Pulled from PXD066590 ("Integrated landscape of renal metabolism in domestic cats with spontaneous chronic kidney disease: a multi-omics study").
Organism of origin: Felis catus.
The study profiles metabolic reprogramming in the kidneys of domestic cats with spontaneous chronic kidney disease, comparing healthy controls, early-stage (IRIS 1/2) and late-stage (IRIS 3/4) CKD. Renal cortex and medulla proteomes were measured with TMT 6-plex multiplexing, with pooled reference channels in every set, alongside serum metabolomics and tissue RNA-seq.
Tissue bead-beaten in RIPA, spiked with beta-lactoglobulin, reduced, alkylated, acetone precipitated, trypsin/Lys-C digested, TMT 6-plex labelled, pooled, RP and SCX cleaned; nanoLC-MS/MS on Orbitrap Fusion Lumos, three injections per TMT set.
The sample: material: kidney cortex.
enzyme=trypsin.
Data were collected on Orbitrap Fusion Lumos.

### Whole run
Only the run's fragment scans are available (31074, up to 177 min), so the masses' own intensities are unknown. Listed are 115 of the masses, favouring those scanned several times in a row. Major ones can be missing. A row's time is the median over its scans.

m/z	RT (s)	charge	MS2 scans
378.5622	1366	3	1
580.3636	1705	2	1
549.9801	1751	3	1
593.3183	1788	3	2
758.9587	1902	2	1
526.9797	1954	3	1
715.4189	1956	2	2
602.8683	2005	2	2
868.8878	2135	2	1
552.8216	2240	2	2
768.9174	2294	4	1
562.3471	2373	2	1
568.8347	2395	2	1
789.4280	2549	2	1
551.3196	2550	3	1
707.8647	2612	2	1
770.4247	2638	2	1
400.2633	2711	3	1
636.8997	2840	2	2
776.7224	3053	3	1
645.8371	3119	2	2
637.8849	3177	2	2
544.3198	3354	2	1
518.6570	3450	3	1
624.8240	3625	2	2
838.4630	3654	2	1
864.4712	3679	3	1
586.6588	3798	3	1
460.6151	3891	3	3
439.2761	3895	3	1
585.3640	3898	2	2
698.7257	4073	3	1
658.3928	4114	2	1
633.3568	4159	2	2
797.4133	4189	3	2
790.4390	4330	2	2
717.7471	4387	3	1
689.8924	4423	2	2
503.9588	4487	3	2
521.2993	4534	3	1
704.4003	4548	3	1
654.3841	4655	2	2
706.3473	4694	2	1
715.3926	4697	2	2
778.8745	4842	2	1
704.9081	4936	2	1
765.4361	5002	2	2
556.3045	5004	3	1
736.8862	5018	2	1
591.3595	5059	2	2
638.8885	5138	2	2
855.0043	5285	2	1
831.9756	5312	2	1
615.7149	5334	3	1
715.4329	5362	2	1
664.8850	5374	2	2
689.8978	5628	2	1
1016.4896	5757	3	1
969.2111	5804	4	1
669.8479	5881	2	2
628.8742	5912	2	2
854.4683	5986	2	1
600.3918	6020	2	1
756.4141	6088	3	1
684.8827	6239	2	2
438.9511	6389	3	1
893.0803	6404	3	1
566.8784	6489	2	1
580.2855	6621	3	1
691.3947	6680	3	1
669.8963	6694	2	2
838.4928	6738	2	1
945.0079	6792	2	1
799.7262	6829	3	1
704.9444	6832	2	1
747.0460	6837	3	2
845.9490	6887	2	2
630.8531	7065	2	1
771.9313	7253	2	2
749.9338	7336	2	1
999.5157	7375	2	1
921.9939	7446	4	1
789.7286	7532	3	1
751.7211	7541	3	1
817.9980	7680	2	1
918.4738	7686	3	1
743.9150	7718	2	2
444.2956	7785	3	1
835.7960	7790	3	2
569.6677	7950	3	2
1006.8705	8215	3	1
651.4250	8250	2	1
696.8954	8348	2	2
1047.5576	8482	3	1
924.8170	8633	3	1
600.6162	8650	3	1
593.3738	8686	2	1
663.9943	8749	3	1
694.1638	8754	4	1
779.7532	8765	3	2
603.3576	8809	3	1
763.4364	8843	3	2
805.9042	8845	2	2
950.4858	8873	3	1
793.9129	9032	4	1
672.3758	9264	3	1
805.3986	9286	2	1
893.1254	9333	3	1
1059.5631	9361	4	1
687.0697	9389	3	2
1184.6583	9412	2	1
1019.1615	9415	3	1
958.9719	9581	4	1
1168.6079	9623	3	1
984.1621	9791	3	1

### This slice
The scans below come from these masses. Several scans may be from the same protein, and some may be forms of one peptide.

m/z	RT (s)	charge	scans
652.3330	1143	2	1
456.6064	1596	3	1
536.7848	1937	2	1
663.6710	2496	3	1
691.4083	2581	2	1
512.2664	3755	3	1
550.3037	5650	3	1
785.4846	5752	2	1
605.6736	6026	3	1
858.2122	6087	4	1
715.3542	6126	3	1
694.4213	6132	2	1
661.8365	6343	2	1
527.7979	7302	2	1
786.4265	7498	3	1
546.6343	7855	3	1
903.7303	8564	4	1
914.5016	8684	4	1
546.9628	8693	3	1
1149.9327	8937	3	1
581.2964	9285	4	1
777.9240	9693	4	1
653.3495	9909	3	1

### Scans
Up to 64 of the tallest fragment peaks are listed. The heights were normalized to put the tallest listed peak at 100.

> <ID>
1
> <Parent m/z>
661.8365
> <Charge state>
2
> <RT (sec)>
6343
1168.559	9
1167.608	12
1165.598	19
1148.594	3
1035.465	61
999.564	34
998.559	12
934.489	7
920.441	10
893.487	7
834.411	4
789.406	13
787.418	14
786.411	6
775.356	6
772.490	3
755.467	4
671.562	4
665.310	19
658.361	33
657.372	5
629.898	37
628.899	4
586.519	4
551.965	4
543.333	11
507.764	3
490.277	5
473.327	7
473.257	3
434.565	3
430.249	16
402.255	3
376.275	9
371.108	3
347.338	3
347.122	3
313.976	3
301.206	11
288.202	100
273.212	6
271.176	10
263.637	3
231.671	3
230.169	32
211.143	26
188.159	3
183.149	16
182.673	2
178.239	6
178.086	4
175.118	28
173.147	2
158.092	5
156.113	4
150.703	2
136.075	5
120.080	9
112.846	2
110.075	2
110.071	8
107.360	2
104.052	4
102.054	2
Best match: (tmt)-AEIDMMDIR (99%)
Source protein: Annexin (ANXA5, A0ABI7ZFW7)
Interpreted peaks:
m/z 102.054: E immonium
m/z 104.052: M immonium
m/z 158.092: y1-NH3
m/z 175.118: y1
m/z 230.169: cleaved tag
m/z 271.176: y2-NH3
m/z 273.212: a1
m/z 288.202: y2
m/z 301.206: b1
m/z 402.255: a2
m/z 430.249: b2
m/z 543.333: b3
m/z 658.361: b4
m/z 665.310: y5
m/z 789.406: b5
m/z 920.441: b6
m/z 1035.465: b7

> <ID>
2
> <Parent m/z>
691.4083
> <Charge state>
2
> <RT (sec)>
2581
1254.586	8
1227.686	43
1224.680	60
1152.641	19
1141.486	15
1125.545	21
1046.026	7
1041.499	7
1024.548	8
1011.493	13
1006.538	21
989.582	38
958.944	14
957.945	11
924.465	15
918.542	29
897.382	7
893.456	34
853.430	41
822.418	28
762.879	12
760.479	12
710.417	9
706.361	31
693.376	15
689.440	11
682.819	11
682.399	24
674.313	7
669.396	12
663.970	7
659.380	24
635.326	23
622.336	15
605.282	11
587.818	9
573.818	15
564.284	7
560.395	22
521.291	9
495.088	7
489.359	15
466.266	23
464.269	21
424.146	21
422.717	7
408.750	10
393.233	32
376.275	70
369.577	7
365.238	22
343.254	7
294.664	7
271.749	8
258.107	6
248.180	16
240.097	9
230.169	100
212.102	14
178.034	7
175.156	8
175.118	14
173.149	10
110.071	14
Best match: (tmt)-YAGTAEAIK(tmt) (99%)
Source protein: ES1 protein homolog, mitochondrial (A0ABI7YWJ1)
Interpreted peaks:
m/z 230.169: cleaved tag
m/z 365.238: a1
m/z 376.275: y1
m/z 393.233: b1
m/z 464.269: b2
m/z 489.359: y2
m/z 521.291: b3
m/z 560.395: y3
m/z 622.336: b4
m/z 682.399: p-H2O^2+
m/z 689.440: y4
m/z 693.376: b5
m/z 760.479: y5
m/z 822.418: b6
m/z 893.456: b7
m/z 918.542: y7
m/z 989.582: y8
m/z 1006.538: b8

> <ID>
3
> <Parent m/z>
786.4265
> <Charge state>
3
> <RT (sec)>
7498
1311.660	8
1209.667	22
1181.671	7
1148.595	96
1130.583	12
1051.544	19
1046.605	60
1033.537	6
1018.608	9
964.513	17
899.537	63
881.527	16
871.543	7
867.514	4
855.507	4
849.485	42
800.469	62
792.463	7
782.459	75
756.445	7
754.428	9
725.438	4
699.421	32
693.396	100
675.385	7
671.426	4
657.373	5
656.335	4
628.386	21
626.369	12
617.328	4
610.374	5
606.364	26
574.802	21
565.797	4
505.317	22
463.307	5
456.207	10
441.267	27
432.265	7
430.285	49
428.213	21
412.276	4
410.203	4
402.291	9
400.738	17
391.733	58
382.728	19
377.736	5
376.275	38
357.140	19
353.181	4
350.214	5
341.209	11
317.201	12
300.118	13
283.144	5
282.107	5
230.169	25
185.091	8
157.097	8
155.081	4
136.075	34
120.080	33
Best match: (tmt)-SIPTATVFYPSDGVSTEK(tmt) (99%)
Source protein: Transketolase (TKT, A0ABI7YVR3)
Interpreted peaks:
m/z 120.080: F immonium
m/z 136.075: Y immonium
m/z 157.097: int GV
m/z 185.091: int PS
m/z 230.169: cleaved tag
m/z 282.107: int PSD-H2O
m/z 300.118: int PSD
m/z 317.201: b1
m/z 357.140: int PSDG
m/z 376.275: y1
m/z 402.291: a2
m/z 410.203: int VFY
m/z 412.276: b2-H2O
m/z 430.285: b2
m/z 456.207: int PSDGV
m/z 505.317: y2
m/z 565.797: y9-H2O^2+
m/z 574.802: y9^2+
m/z 606.364: y3
m/z 610.374: b4-H2O
m/z 617.328: int PTATVF
m/z 628.386: b4
m/z 656.335: y10^2+
m/z 671.426: a5
m/z 675.385: y4-H2O
m/z 693.396: y4
m/z 699.421: b5
m/z 782.459: b6-H2O
m/z 792.463: y5
m/z 800.469: b6
m/z 849.485: y6
m/z 871.543: a7
m/z 881.527: b7-H2O
m/z 899.537: b7
m/z 964.513: y7
m/z 1018.608: a8
m/z 1033.537: y8-H2O
m/z 1046.605: b8
m/z 1051.544: y8
m/z 1130.583: y9-H2O
m/z 1148.595: y9
m/z 1181.671: a9
m/z 1209.667: b9
m/z 1311.660: y10

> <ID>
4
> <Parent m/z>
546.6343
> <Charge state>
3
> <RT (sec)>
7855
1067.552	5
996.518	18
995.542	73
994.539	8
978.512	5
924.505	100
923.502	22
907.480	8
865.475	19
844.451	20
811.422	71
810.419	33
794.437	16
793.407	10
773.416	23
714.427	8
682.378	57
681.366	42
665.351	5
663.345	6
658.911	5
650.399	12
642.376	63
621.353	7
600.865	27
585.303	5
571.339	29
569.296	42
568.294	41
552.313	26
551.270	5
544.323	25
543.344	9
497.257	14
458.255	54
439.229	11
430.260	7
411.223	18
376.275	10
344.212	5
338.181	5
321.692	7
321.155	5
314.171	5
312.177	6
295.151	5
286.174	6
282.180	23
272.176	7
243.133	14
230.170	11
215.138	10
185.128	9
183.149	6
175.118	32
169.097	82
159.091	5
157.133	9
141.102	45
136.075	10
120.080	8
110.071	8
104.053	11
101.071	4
Best match: (tmt)-NNIAMALELTYR (99%)
Source protein: ATP synthase subunit b (ATP5PB, A0ABI7Z181)
Interpreted peaks:
m/z 104.053: M immonium
m/z 136.075: Y immonium
m/z 175.118: y1
m/z 230.170: cleaved tag
m/z 314.171: int ALE
m/z 321.155: y2-NH3
m/z 338.181: y2
m/z 344.212: b1
m/z 430.260: a2
m/z 439.229: y3
m/z 458.255: b2
m/z 543.344: a3
m/z 552.313: y4
m/z 571.339: b3
m/z 642.376: b4
m/z 663.345: y5-H2O
m/z 773.416: b5
m/z 794.437: y6
m/z 844.451: b6
m/z 865.475: y7
m/z 978.512: y8-H2O
m/z 996.518: y8
m/z 1067.552: y9

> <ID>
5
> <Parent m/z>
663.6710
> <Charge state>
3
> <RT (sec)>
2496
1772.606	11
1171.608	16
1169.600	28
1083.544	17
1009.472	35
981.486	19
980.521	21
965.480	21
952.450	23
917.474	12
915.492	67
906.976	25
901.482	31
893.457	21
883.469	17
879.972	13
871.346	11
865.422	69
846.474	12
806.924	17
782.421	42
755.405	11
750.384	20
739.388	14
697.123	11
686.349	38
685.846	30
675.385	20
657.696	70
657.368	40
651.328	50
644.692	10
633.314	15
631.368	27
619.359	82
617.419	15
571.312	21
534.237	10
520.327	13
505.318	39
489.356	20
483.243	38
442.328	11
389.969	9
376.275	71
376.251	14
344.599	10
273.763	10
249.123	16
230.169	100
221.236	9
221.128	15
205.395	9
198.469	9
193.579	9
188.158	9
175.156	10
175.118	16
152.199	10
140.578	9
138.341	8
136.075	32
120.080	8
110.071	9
Best match: (tmt)-GYGGSVDSGPTYNEK(tmt) (99%)
Source protein: ADAM metallopeptidase domain 9 (ADAM9, A0ABI7ZAD1)
Interpreted peaks:
m/z 136.075: Y immonium
m/z 230.169: cleaved tag
m/z 376.275: y1
m/z 505.318: y2
m/z 619.359: y3
m/z 633.314: b5-H2O
m/z 651.328: b5
m/z 782.421: y4
m/z 865.422: b7
m/z 883.469: y5
m/z 952.450: b8
m/z 980.521: y6
m/z 981.486: a9
m/z 1009.472: b9

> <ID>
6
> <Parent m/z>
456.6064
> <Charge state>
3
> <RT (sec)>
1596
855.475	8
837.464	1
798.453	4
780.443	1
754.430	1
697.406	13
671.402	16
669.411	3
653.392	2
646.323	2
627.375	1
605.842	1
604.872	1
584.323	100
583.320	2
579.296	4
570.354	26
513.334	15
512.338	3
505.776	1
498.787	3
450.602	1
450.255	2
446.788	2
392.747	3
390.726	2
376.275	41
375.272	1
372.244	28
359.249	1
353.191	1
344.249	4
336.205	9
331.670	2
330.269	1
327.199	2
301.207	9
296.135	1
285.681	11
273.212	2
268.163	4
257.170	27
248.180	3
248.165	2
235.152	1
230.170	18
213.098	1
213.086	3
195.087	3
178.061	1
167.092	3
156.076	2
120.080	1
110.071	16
Best match: (tmt)-AAPDITGHK(tmt) (99%)
Source protein: Ig-like domain-containing protein (NPTN, A0ABI8A4P9)
Interpreted peaks:
m/z 110.071: H immonium
m/z 167.092: int GH-CO
m/z 195.087: int GH
m/z 213.086: int PD
m/z 230.170: cleaved tag
m/z 257.170: y2^2+
m/z 273.212: a1
m/z 285.681: y3^2+
m/z 296.135: int TGH
m/z 301.207: b1
m/z 327.199: y4-H2O^2+
m/z 336.205: y4^2+
m/z 344.249: a2
m/z 359.249: y1-NH3
m/z 372.244: b2
m/z 376.275: y1
m/z 392.747: y5^2+
m/z 450.255: y6^2+
m/z 450.602: p-H2O^3+
m/z 498.787: y7^2+
m/z 513.334: y2
m/z 570.354: y3
m/z 584.323: b4
m/z 653.392: y4-H2O
m/z 669.411: a5
m/z 671.402: y4
m/z 697.406: b5
m/z 780.443: b6-H2O
m/z 798.453: b6
m/z 837.464: b7-H2O
m/z 855.475: b7

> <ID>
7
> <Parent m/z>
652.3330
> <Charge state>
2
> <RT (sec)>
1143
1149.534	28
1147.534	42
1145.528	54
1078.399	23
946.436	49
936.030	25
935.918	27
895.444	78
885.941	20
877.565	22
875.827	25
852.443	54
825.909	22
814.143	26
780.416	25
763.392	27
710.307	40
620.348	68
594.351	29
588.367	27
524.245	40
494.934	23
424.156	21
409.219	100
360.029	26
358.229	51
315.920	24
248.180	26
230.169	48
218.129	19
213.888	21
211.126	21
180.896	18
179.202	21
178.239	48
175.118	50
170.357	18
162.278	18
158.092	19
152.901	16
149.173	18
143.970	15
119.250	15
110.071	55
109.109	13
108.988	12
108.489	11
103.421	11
Best match: (tmt)-QHVADDYAR (99%)
Source protein: Lysosomal alpha-mannosidase (MAN2B1, O46432)
Interpreted peaks:
m/z 110.071: H immonium
m/z 158.092: y1-NH3
m/z 175.118: y1
m/z 230.169: cleaved tag
m/z 358.229: b1
m/z 409.219: y3
m/z 524.245: y4
m/z 594.351: b3
m/z 710.307: y6
m/z 763.392: b5-NH3
m/z 780.416: b5
m/z 895.444: b6
m/z 946.436: y8

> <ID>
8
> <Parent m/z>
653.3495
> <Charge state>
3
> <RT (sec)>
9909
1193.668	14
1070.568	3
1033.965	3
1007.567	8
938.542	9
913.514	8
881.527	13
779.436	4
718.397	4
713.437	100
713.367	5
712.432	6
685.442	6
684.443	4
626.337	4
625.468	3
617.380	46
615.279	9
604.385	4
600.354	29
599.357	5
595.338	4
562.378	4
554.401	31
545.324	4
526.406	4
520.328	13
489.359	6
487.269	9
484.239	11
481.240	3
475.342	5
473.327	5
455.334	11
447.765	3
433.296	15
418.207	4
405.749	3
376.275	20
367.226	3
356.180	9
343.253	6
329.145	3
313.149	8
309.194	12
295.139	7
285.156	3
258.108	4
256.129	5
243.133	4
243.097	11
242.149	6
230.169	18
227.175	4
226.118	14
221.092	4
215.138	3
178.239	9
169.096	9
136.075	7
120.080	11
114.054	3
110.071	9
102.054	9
Best match: (ac)-AELQMLLEEEIPSGK(tmt) (99%)
Source protein: Abl interactor 1 (ABI1, A0ABI7YS12)
Interpreted peaks:
m/z 102.054: E immonium
m/z 114.054: b1
m/z 215.138: int EL-CO
m/z 227.175: int LL
m/z 230.169: cleaved tag
m/z 242.149: int LQ
m/z 243.097: b2
m/z 243.133: int EL
m/z 309.194: y4^2+
m/z 356.180: b3
m/z 376.275: y1
m/z 433.296: y2
m/z 484.239: b4
m/z 520.328: y3
m/z 600.354: y4-NH3
m/z 615.279: b5
m/z 617.380: y4
m/z 713.437: y5-NH3

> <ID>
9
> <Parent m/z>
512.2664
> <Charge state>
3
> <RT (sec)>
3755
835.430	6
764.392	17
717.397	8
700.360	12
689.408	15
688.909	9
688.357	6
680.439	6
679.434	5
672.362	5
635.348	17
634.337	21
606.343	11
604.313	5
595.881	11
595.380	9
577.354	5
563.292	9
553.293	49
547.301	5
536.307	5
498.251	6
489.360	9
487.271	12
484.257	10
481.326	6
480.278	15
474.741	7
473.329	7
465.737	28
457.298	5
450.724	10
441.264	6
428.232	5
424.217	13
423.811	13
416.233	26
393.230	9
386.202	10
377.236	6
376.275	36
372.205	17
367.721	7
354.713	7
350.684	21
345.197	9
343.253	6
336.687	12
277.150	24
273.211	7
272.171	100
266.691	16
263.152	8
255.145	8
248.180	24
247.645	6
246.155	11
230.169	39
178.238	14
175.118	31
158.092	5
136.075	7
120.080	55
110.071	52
Best match: (tmt)-EQFHEFLEAR (95%)
Source protein: tRNA-dihydrouridine(47) synthase [NAD(P)(+)] (DUS3L, A0ABI7ZUP8)
Interpreted peaks:
m/z 110.071: H immonium
m/z 120.080: F immonium
m/z 158.092: y1-NH3
m/z 175.118: y1
m/z 230.169: cleaved tag
m/z 246.155: y2
m/z 386.202: b4^2+
m/z 450.724: b5^2+
m/z 487.271: b2
m/z 606.343: a3
m/z 634.337: b3
m/z 635.348: y5
m/z 764.392: y6

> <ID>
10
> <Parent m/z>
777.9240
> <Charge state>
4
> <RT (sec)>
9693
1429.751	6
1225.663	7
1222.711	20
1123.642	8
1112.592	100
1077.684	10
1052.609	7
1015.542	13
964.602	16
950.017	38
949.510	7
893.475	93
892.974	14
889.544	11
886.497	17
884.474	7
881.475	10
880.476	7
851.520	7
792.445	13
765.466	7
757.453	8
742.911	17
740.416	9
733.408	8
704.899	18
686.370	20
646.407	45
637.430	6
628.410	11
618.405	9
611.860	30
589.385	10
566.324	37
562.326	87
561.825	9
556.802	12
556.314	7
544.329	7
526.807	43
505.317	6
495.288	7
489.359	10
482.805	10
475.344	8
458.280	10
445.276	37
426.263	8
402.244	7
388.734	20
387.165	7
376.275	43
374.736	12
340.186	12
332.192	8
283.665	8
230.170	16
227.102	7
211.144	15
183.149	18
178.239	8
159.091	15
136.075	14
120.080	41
Best match: (tmt)-GHAAPILYAVWAEAGFLPEEELLNLR (99%)
Source protein: Transketolase (TKT, A0ABI7YVR3)
Interpreted peaks:
m/z 120.080: F immonium
m/z 136.075: Y immonium
m/z 159.091: W immonium
m/z 183.149: int PI-CO
m/z 211.144: int PI
m/z 227.102: int PE
m/z 230.170: cleaved tag
m/z 283.665: b4^2+
m/z 332.192: b5^2+
m/z 340.186: int LPE
m/z 387.165: int WAE
m/z 388.734: b6^2+
m/z 402.244: y3
m/z 445.276: b7^2+
m/z 495.288: b3
m/z 526.807: b8^2+
m/z 556.802: y9^2+
m/z 562.326: b9^2+
m/z 566.324: b4
m/z 611.860: b10^2+
m/z 628.410: y5
m/z 704.899: b11^2+
m/z 740.416: b12^2+
m/z 757.453: y6
m/z 886.497: y7
m/z 889.544: b7
m/z 1015.542: y8
m/z 1052.609: b8
m/z 1112.592: y9
m/z 1123.642: b9
m/z 1222.711: b10

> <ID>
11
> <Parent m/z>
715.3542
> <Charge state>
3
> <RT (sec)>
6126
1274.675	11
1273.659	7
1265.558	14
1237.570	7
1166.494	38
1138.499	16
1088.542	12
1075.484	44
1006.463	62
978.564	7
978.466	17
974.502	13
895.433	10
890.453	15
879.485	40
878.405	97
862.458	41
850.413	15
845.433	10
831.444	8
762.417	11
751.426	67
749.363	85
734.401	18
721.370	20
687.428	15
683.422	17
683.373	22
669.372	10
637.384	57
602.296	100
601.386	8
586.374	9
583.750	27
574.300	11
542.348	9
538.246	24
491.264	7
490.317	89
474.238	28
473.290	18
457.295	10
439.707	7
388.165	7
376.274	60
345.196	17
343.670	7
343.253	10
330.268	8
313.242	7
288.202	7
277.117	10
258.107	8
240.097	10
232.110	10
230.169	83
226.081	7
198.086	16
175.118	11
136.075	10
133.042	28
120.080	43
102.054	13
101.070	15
Best match: (tmt)-DEQFEQC(cam)VQNFNK(tmt) (99%)
Source protein: Bridging integrator 1 (BIN1, A0ABI7YY02)
Interpreted peaks:
m/z 101.070: Q immonium
m/z 102.054: E immonium
m/z 120.080: F immonium
m/z 133.042: C(cam) immonium
m/z 230.169: cleaved tag
m/z 240.097: int EQ-H2O
m/z 258.107: int EQ
m/z 277.117: int FE
m/z 345.196: b1
m/z 376.274: y1
m/z 388.165: int QC(cam)V
m/z 473.290: y2-NH3
m/z 474.238: b2
m/z 490.317: y2
m/z 574.300: a3
m/z 602.296: b3
m/z 637.384: y3
m/z 721.370: a4
m/z 734.401: y4-NH3
m/z 749.363: b4
m/z 751.426: y4
m/z 850.413: a5
m/z 862.458: y5-NH3
m/z 878.405: b5
m/z 879.485: y5
m/z 978.466: a6
m/z 1006.463: b6
m/z 1138.499: a7
m/z 1166.494: b7
m/z 1237.570: a8
m/z 1265.558: b8

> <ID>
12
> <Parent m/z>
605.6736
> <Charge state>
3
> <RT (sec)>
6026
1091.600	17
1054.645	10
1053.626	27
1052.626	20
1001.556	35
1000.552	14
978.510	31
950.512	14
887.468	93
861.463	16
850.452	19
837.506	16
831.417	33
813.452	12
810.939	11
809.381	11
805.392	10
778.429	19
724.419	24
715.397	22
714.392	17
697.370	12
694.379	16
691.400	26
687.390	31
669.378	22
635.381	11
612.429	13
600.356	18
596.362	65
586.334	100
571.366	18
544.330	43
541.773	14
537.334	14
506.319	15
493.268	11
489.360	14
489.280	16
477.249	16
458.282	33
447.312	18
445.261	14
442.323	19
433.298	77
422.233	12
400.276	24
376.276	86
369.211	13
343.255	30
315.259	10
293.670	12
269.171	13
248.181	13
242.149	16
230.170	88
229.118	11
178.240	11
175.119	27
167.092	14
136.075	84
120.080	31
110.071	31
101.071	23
Best match: (tmt)-IN(deam)QTYQLQYGK(tmt) (99%)
Source protein: Annexin (ANXA5, A0ABI7ZFW7)
Interpreted peaks:
m/z 101.071: Q immonium
m/z 136.075: Y immonium
m/z 230.170: cleaved tag
m/z 315.259: a1
m/z 343.255: b1
m/z 376.276: y1
m/z 433.298: y2
m/z 458.282: b2
m/z 596.362: y3
m/z 669.378: b4-H2O
m/z 687.390: b4
m/z 724.419: y4
m/z 837.506: y5
m/z 850.452: b5
m/z 950.512: a6
m/z 978.510: b6
m/z 1091.600: b7

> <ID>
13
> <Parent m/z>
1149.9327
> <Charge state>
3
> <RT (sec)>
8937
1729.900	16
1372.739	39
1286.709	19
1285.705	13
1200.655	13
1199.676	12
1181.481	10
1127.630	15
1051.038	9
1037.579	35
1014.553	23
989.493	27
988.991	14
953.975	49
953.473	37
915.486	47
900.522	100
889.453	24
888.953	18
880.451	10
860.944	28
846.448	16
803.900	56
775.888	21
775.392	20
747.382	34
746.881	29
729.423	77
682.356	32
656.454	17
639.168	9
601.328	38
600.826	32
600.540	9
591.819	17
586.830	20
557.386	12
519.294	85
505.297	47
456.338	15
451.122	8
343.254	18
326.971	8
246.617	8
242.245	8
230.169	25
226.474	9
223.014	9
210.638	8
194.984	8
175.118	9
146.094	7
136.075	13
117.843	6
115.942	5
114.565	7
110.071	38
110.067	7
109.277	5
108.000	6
Best match: (tmt)-ILTVEDHYYEGGIGEAVSSALVGEPGITVSR (99%)
Source protein: Transketolase (TKT, A0ABI7YVR3)
Interpreted peaks:
m/z 110.071: H immonium
m/z 136.075: Y immonium
m/z 175.118: y1
m/z 230.169: cleaved tag
m/z 343.254: b1
m/z 456.338: b2
m/z 519.294: b7^2+
m/z 557.386: b3
m/z 591.819: b8-H2O^2+
m/z 600.826: b8^2+
m/z 601.328: b8^2+ iso1
m/z 656.454: b4
m/z 682.356: b9^2+
m/z 729.423: y7
m/z 746.881: b10^2+
m/z 747.382: b10^2+ iso1
m/z 775.392: b11^2+
m/z 775.888: b11^2+ iso1
m/z 803.900: b12^2+
m/z 888.953: b14^2+
m/z 889.453: b14^2+ iso1
m/z 900.522: b6
m/z 915.486: y9
m/z 953.473: b15^2+
m/z 953.975: b15^2+ iso1
m/z 988.991: b16^2+
m/z 989.493: b16^2+ iso1
m/z 1014.553: y10
m/z 1037.579: b7
m/z 1127.630: y11
m/z 1285.705: y13
m/z 1286.709: y13 iso1
m/z 1372.739: y14

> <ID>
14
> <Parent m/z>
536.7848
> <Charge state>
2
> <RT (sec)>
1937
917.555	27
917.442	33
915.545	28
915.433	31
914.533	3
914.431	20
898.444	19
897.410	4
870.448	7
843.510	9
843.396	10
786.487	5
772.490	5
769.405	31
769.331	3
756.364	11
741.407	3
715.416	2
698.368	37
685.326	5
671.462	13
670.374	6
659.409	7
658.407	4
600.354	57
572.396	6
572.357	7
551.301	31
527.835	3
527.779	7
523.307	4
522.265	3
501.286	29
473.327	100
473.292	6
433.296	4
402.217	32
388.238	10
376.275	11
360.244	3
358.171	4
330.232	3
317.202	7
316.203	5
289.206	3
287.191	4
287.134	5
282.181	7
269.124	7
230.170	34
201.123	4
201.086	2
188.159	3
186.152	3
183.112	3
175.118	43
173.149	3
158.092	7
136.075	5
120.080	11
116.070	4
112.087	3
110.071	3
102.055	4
Best match: (tmt)-SAYFAER (99%)
Source protein: Annexin (ANXA5, A0ABI7ZFW7)
Interpreted peaks:
m/z 102.055: E immonium
m/z 112.087: R-NH3 immonium
m/z 120.080: F immonium
m/z 136.075: Y immonium
m/z 158.092: y1-NH3
m/z 175.118: y1
m/z 230.170: cleaved tag
m/z 287.134: y2-NH3
m/z 289.206: a1
m/z 317.202: b1
m/z 358.171: y3-NH3
m/z 360.244: a2
m/z 388.238: b2
m/z 522.265: y4
m/z 523.307: a3
m/z 527.779: p-H2O^2+
m/z 551.301: b3
m/z 670.374: a4
m/z 685.326: y5
m/z 698.368: b4
m/z 741.407: a5
m/z 756.364: y6
m/z 769.405: b5
m/z 870.448: a6
m/z 898.444: b6

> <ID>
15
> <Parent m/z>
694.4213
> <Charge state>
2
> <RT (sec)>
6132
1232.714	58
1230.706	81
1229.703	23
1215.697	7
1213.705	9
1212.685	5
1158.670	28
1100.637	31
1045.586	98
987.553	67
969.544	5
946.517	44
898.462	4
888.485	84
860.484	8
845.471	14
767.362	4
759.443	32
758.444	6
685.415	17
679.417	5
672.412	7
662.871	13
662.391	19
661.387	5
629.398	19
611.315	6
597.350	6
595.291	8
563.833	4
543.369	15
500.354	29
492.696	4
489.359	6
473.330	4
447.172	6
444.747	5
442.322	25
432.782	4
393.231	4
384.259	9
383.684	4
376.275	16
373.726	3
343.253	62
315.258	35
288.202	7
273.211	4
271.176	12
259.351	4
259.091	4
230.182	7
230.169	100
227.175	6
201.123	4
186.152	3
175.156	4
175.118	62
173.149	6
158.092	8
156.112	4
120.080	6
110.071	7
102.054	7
Best match: (tmt)-IVTSEEVILR (99%)
Source protein: Ig-like domain-containing protein (NPTN, A0ABI8A4P9)
Interpreted peaks:
m/z 102.054: E immonium
m/z 158.092: y1-NH3
m/z 175.118: y1
m/z 201.123: int VT
m/z 227.175: int IL
m/z 230.169: cleaved tag
m/z 259.091: int EE
m/z 271.176: y2-NH3
m/z 288.202: y2
m/z 315.258: a1
m/z 343.253: b1
m/z 384.259: y3-NH3
m/z 442.322: b2
m/z 447.172: int TSEE
m/z 500.354: y4
m/z 543.369: b3
m/z 629.398: y5
m/z 685.415: p-H2O^2+
m/z 758.444: y6
m/z 759.443: b5
m/z 845.471: y7
m/z 888.485: b6
m/z 946.517: y8
m/z 969.544: b7-H2O
m/z 987.553: b7
m/z 1045.586: y9
m/z 1100.637: b8

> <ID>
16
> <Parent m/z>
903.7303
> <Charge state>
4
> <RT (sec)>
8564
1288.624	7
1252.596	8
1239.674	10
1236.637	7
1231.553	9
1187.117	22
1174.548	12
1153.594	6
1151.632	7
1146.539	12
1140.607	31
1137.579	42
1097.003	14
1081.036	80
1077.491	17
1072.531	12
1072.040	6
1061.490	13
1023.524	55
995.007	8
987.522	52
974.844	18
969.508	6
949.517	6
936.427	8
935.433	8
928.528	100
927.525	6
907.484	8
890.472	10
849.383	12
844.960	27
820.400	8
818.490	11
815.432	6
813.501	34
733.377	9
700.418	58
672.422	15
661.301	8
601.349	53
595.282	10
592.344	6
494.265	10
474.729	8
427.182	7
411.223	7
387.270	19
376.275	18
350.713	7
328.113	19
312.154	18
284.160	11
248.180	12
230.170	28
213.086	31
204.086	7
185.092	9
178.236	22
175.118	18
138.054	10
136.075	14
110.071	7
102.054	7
Best match: (tmt)-SLGNVIDPDVVIN(deam)GGQDQSK(tmt)EPPYGADVLR (98%)
Source protein: isoleucine--tRNA ligase (IARS2, A0ABI7W322)
Interpreted peaks:
m/z 102.054: E immonium
m/z 136.075: Y immonium
m/z 175.118: y1
m/z 185.092: int DP-CO
m/z 213.086: int DP
m/z 230.170: cleaved tag
m/z 312.154: int PDV
m/z 328.113: int DPD
m/z 387.270: y3
m/z 411.223: int PDVV
m/z 427.182: int DPDV
m/z 494.265: y9^2+
m/z 601.349: b4
m/z 672.422: a5
m/z 700.418: b5
m/z 813.501: b6
m/z 844.960: y13^2+
m/z 890.472: y8
m/z 928.528: b7
m/z 969.508: y9-H2O
m/z 987.522: y9
m/z 995.007: y16^2+
m/z 1023.524: y17^2+
m/z 1072.040: y18-H2O^2+
m/z 1072.531: y18-NH3^2+
m/z 1081.036: y18^2+
m/z 1137.579: y19^2+
m/z 1140.607: b9
m/z 1187.117: y20^2+
m/z 1236.637: y21^2+
m/z 1239.674: b10

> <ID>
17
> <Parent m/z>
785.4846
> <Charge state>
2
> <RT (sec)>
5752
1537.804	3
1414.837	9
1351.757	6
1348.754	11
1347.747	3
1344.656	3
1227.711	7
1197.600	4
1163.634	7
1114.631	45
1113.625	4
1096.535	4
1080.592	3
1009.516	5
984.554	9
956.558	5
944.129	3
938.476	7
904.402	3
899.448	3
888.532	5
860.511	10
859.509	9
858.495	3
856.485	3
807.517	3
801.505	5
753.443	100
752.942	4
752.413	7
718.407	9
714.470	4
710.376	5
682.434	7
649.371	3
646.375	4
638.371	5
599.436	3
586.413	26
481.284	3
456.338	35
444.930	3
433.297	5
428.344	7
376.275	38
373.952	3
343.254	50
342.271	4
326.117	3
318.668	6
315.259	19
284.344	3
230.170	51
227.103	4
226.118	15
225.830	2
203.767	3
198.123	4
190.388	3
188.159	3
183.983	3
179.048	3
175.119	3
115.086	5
Best match: (tmt)-LLPESSQPLK(tmt) (99%)
Source protein: Thioredoxin domain-containing protein (TMX1, A0ABI7WIG3)
Interpreted peaks:
m/z 198.123: int QP-CO
m/z 226.118: int QP
m/z 227.103: int PE
m/z 230.170: cleaved tag
m/z 315.259: a1
m/z 343.254: b1
m/z 376.275: y1
m/z 428.344: a2
m/z 456.338: b2
m/z 586.413: y3
m/z 682.434: b4
m/z 714.470: y4
m/z 801.505: y5
m/z 888.532: y6
m/z 956.558: a7
m/z 984.554: b7
m/z 1114.631: y8
m/z 1227.711: y9

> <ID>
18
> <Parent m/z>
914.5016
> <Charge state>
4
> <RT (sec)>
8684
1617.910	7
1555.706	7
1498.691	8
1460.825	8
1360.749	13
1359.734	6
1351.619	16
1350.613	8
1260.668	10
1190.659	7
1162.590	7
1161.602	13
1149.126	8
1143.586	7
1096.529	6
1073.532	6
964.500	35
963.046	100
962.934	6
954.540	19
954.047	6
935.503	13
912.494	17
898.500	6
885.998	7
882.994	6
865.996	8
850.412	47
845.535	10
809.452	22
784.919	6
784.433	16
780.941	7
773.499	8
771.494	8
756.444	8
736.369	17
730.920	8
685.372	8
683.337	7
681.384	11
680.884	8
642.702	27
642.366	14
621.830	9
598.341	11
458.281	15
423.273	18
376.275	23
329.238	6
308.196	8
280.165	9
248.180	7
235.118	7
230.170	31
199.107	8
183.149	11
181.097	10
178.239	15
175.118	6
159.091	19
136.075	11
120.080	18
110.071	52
Best match: (tmt)-LDYDNIPTVVFSHPPIGTVGLTEDEAIRK(tmt) (99%)
Source protein: Glutathione-disulfide reductase (A0ABI7YTM7)
Interpreted peaks:
m/z 110.071: H immonium
m/z 120.080: F immonium
m/z 136.075: Y immonium
m/z 181.097: int PT-H2O
m/z 199.107: int PT
m/z 230.170: cleaved tag
m/z 235.118: int HP
m/z 308.196: int PPI
m/z 376.275: y1
m/z 423.273: y5^2+
m/z 458.281: b2
m/z 642.366: y16^3+
m/z 642.702: y16^3+ iso1
m/z 680.884: y10^2+
m/z 681.384: y10^2+ iso1
m/z 736.369: b4
m/z 780.941: y12^2+
m/z 809.452: y13^2+
m/z 845.535: y5
m/z 850.412: b5
m/z 865.996: y14^2+
m/z 954.047: y16-H2O^2+
m/z 954.540: y16-NH3^2+
m/z 963.046: y16^2+
m/z 1143.586: b8-H2O
m/z 1161.602: b8
m/z 1190.659: y8
m/z 1260.668: b9
m/z 1359.734: b10
m/z 1360.749: y10
m/z 1617.910: y13

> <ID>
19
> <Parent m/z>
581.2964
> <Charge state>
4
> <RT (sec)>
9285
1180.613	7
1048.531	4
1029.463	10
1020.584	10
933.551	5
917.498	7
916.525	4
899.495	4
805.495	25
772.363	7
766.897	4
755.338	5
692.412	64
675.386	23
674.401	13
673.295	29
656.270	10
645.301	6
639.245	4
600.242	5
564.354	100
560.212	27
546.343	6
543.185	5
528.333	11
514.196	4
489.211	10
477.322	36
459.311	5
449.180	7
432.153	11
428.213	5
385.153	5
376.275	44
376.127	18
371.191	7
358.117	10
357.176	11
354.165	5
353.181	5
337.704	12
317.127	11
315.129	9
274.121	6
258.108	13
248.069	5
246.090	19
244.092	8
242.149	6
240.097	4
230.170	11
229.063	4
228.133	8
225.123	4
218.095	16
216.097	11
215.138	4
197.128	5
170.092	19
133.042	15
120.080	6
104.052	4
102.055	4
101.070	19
Best match: NMADQIVQEIC(cam)SQIQSTK(tmt) (99%)
Source protein: Transketolase (TKT, A0ABI7YVR3)
Interpreted peaks:
m/z 101.070: Q immonium
m/z 102.055: E immonium
m/z 104.052: M immonium
m/z 133.042: C(cam) immonium
m/z 216.097: int SQ
m/z 218.095: a2
m/z 228.133: int VQ
m/z 229.063: b2-NH3
m/z 230.170: cleaved tag
m/z 240.097: int QE-H2O
m/z 242.149: int QI
m/z 244.092: int DQ
m/z 246.090: b2
m/z 248.069: int C(cam)S
m/z 258.108: int QE
m/z 274.121: int IC(cam)
m/z 315.129: int ADQ
m/z 317.127: b3
m/z 337.704: y4-H2O^2+
m/z 353.181: int QEI-H2O
m/z 357.176: int DQI
m/z 358.117: int C(cam)SQ-H2O
m/z 371.191: int QEI
m/z 376.127: int C(cam)SQ
m/z 376.275: y1
m/z 428.213: int ADQI
m/z 432.153: b4
m/z 459.311: y2-H2O
m/z 477.322: y2
m/z 489.211: int IC(cam)SQ
m/z 543.185: b5-NH3
m/z 546.343: y3-H2O
m/z 560.212: b5
m/z 564.354: y3
m/z 645.301: a6
m/z 656.270: b6-NH3
m/z 673.295: b6
m/z 674.401: y4-H2O
m/z 675.386: y4-NH3
m/z 692.412: y4
m/z 755.338: b7-NH3
m/z 766.897: y11-H2O^2+
m/z 772.363: b7
m/z 805.495: y5
m/z 916.525: y6-NH3
m/z 933.551: y6
m/z 1020.584: y7
m/z 1029.463: b9
m/z 1180.613: y8

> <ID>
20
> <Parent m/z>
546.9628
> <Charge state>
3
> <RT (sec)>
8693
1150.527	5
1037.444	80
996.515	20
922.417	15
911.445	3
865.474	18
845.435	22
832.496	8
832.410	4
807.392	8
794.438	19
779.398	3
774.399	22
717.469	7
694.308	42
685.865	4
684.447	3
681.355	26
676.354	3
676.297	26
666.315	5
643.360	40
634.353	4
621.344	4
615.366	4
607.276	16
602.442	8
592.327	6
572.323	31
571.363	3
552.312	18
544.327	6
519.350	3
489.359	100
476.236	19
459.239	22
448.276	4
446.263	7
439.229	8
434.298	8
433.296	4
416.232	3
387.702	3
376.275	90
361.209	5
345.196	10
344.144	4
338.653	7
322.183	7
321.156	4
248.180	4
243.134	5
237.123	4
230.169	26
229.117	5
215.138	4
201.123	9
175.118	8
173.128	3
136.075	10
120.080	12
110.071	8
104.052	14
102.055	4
Relative to scan 4, the neutral mass is about 0.99 Da heavier. Shared peaks include scan 4's y1, y3, y4, y6, y7 and y8. Moved by the same mass: scan 4's b1 to 345.196, b2 to 459.239, b3 to 572.323, b4 to 643.360, b5 to 774.399.
Best match: (tmt)-N(deam)NIAMALELTYR (95%)
Source protein: ATP synthase subunit b (ATP5PB, A0ABI7Z181)
Interpreted peaks:
m/z 102.055: E immonium
m/z 104.052: M immonium
m/z 136.075: Y immonium
m/z 175.118: y1
m/z 230.169: cleaved tag
m/z 321.156: y2-NH3
m/z 345.196: b1
m/z 439.229: y3
m/z 459.239: b2
m/z 544.327: a3
m/z 552.312: y4
m/z 572.323: b3
m/z 615.366: a4
m/z 643.360: b4
m/z 681.355: y5
m/z 774.399: b5
m/z 794.438: y6
m/z 845.435: b6
m/z 865.474: y7
m/z 996.515: y8

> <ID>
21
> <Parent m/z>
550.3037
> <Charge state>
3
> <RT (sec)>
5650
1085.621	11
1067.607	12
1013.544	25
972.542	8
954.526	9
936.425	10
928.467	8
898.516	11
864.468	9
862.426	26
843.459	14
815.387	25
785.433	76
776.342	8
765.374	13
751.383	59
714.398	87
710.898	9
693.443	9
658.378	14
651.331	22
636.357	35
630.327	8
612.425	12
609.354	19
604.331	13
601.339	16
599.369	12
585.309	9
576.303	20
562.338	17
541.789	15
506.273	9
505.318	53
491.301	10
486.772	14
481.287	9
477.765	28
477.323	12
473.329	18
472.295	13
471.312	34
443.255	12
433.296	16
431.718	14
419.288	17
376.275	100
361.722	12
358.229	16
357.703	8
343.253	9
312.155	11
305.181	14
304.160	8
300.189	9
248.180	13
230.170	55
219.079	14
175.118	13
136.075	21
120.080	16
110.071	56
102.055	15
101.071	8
Best match: (tmt)-QIQDAIDMEK(tmt) (99%)
Source protein: ATP synthase subunit b (ATP5PB, A0ABI7Z181)
Interpreted peaks:
m/z 101.071: Q immonium
m/z 102.055: E immonium
m/z 230.170: cleaved tag
m/z 358.229: b1
m/z 376.275: y1
m/z 471.312: b2
m/z 505.318: y2
m/z 599.369: b3
m/z 636.357: y3
m/z 714.398: b4
m/z 751.383: y4
m/z 785.433: b5
m/z 864.468: y5
m/z 898.516: b6
m/z 1013.544: b7

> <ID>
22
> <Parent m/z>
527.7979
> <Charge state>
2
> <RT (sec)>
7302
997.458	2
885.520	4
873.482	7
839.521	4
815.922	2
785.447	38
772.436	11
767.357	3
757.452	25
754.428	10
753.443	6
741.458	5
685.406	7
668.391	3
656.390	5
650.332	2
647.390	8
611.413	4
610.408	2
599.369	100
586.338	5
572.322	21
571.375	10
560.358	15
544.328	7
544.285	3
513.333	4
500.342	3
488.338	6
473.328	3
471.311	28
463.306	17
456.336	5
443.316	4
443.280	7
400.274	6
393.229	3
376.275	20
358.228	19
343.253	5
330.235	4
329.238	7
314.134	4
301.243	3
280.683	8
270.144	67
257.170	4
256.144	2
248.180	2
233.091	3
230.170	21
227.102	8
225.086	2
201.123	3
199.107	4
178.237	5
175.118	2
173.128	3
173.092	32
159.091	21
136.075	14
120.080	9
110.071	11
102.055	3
Best match: (tmt)-QLQWPPG (95%)
Source protein: HIT domain-containing protein (SPAG8, A0ABI7X428)
Interpreted peaks:
m/z 159.091: W immonium
m/z 173.092: y2
m/z 230.170: cleaved tag
m/z 270.144: y3
m/z 330.235: a1
m/z 358.228: b1
m/z 443.316: a2
m/z 471.311: b2
m/z 571.375: a3
m/z 599.369: b3
m/z 757.452: a4
m/z 785.447: b4

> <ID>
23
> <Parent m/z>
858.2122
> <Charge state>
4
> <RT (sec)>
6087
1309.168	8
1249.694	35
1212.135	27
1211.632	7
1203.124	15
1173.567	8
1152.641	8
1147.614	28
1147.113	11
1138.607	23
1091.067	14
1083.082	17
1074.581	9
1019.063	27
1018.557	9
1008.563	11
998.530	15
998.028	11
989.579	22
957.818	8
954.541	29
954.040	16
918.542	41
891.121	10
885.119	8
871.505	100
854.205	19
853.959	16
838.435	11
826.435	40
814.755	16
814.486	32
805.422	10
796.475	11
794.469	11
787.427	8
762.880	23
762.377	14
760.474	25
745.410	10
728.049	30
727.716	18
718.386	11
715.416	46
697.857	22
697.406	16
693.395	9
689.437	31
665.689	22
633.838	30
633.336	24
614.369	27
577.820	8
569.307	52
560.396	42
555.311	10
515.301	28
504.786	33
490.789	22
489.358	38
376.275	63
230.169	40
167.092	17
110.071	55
Relative to scan 2, this peptide measures about 2048.02 Da heavier. Shared peaks include scan 2's y1, y2, y3, y4, y5, y7 and y8.
Best match: (tmt)-GVEVTVGHEQEEGGK(tmt)WPYAGTAEAIK(tmt) (99%)
Source protein: ES1 protein homolog, mitochondrial (A0ABI7YWJ1)
Interpreted peaks:
m/z 110.071: H immonium
m/z 230.169: cleaved tag
m/z 376.275: y1
m/z 489.358: y2
m/z 504.786: b8^2+
m/z 515.301: b3
m/z 560.396: y3
m/z 569.307: b9^2+
m/z 614.369: b4
m/z 633.336: b10^2+
m/z 633.838: b10^2+ iso1
m/z 665.689: b15^3+
m/z 689.437: y4
m/z 697.406: b5-H2O
m/z 697.857: b11^2+
m/z 715.416: b5
m/z 718.386: y11^2+
m/z 727.716: b16^3+
m/z 728.049: b16^3+ iso1
m/z 760.474: y5
m/z 762.377: b12^2+
m/z 762.880: b12^2+ iso1
m/z 796.475: b6-H2O
m/z 814.486: b6
m/z 853.959: p-NH3^4+
m/z 854.205: p-NH3^4+ iso1
m/z 871.505: b7
m/z 918.542: y7
m/z 954.040: y14^2+
m/z 954.541: y14^2+ iso1
m/z 989.579: y8
m/z 998.028: b15^2+
m/z 998.530: b15^2+ iso1
m/z 1008.563: b8
m/z 1018.557: y15^2+
m/z 1083.082: y16^2+
m/z 1091.067: b16^2+
m/z 1138.607: y17-NH3^2+
m/z 1147.113: y17^2+
m/z 1147.614: y17^2+ iso1
m/z 1152.641: y9
m/z 1203.124: y18-NH3^2+
m/z 1211.632: y18^2+
m/z 1249.694: y10

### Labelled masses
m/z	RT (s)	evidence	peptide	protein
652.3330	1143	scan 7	(tmt)-QHVADDYAR	MAN2B1
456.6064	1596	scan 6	(tmt)-AAPDITGHK(tmt)	NPTN
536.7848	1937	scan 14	(tmt)-SAYFAER	ANXA5
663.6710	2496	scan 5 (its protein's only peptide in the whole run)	(tmt)-GYGGSVDSGPTYNEK(tmt)	ADAM9 (rests on one peptide)
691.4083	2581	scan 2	(tmt)-YAGTAEAIK(tmt)	ES1 protein homolog, mitochondrial (A0ABI7YWJ1)
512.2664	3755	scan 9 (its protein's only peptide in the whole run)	(tmt)-EQFHEFLEAR	DUS3L (rests on one peptide)
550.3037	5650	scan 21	(tmt)-QIQDAIDMEK(tmt)	ATP5PB
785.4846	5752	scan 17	(tmt)-LLPESSQPLK(tmt)	TMX1
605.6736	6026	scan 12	(tmt)-IN(deam)QTYQLQYGK(tmt)	ANXA5
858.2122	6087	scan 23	(tmt)-GVEVTVGHEQEEGGK(tmt)WPYAGTAEAIK(tmt)	ES1 protein homolog, mitochondrial (A0ABI7YWJ1)
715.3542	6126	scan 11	(tmt)-DEQFEQC(cam)VQNFNK(tmt)	BIN1
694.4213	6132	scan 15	(tmt)-IVTSEEVILR	NPTN
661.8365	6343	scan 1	(tmt)-AEIDMMDIR	ANXA5
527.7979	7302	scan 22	(tmt)-QLQWPPG	SPAG8
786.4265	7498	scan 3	(tmt)-SIPTATVFYPSDGVSTEK(tmt)	TKT
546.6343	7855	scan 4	(tmt)-NNIAMALELTYR	ATP5PB
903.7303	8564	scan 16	(tmt)-SLGNVIDPDVVIN(deam)GGQDQSK(tmt)EPPYGADVLR	IARS2
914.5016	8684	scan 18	(tmt)-LDYDNIPTVVFSHPPIGTVGLTEDEAIRK(tmt)	Glutathione-disulfide reductase (A0ABI7YTM7)
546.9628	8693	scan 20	(tmt)-N(deam)NIAMALELTYR	ATP5PB
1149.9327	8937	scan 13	(tmt)-ILTVEDHYYEGGIGEAVSSALVGEPGITVSR	TKT
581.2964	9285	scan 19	NMADQIVQEIC(cam)SQIQSTK(tmt)	TKT
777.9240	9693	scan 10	(tmt)-GHAAPILYAVWAEAGFLPEEELLNLR	TKT
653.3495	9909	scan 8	(ac)-AELQMLLEEEIPSGK(tmt)	ABI1

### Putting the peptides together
- Scans 1, 12 and 14: 3 peptides of Annexin (ANXA5, A0ABI7ZFW7). These scans cover residues 145-155, 268-274 and 297-305 of its 340 residues.
- Scans 2 and 23: 2 peptides of ES1 protein homolog, mitochondrial (A0ABI7YWJ1). These scans cover residues 154-179 of its 233 residues.
- Scans 3, 10, 13 and 19: 4 peptides of Transketolase (TKT, A0ABI7YVR3). These scans cover residues 76-101, 328-345, 502-519 and 619-649 of its 686 residues.
- Scans 4, 20 and 21: 2 peptides of ATP synthase subunit b (ATP5PB, A0ABI7Z181). These scans cover residues 175-184 and 202-213 of its 286 residues.
- Scans 6 and 15: 2 peptides of Ig-like domain-containing protein (NPTN, A0ABI8A4P9). These scans cover residues 150-159 and 236-244 of its 451 residues.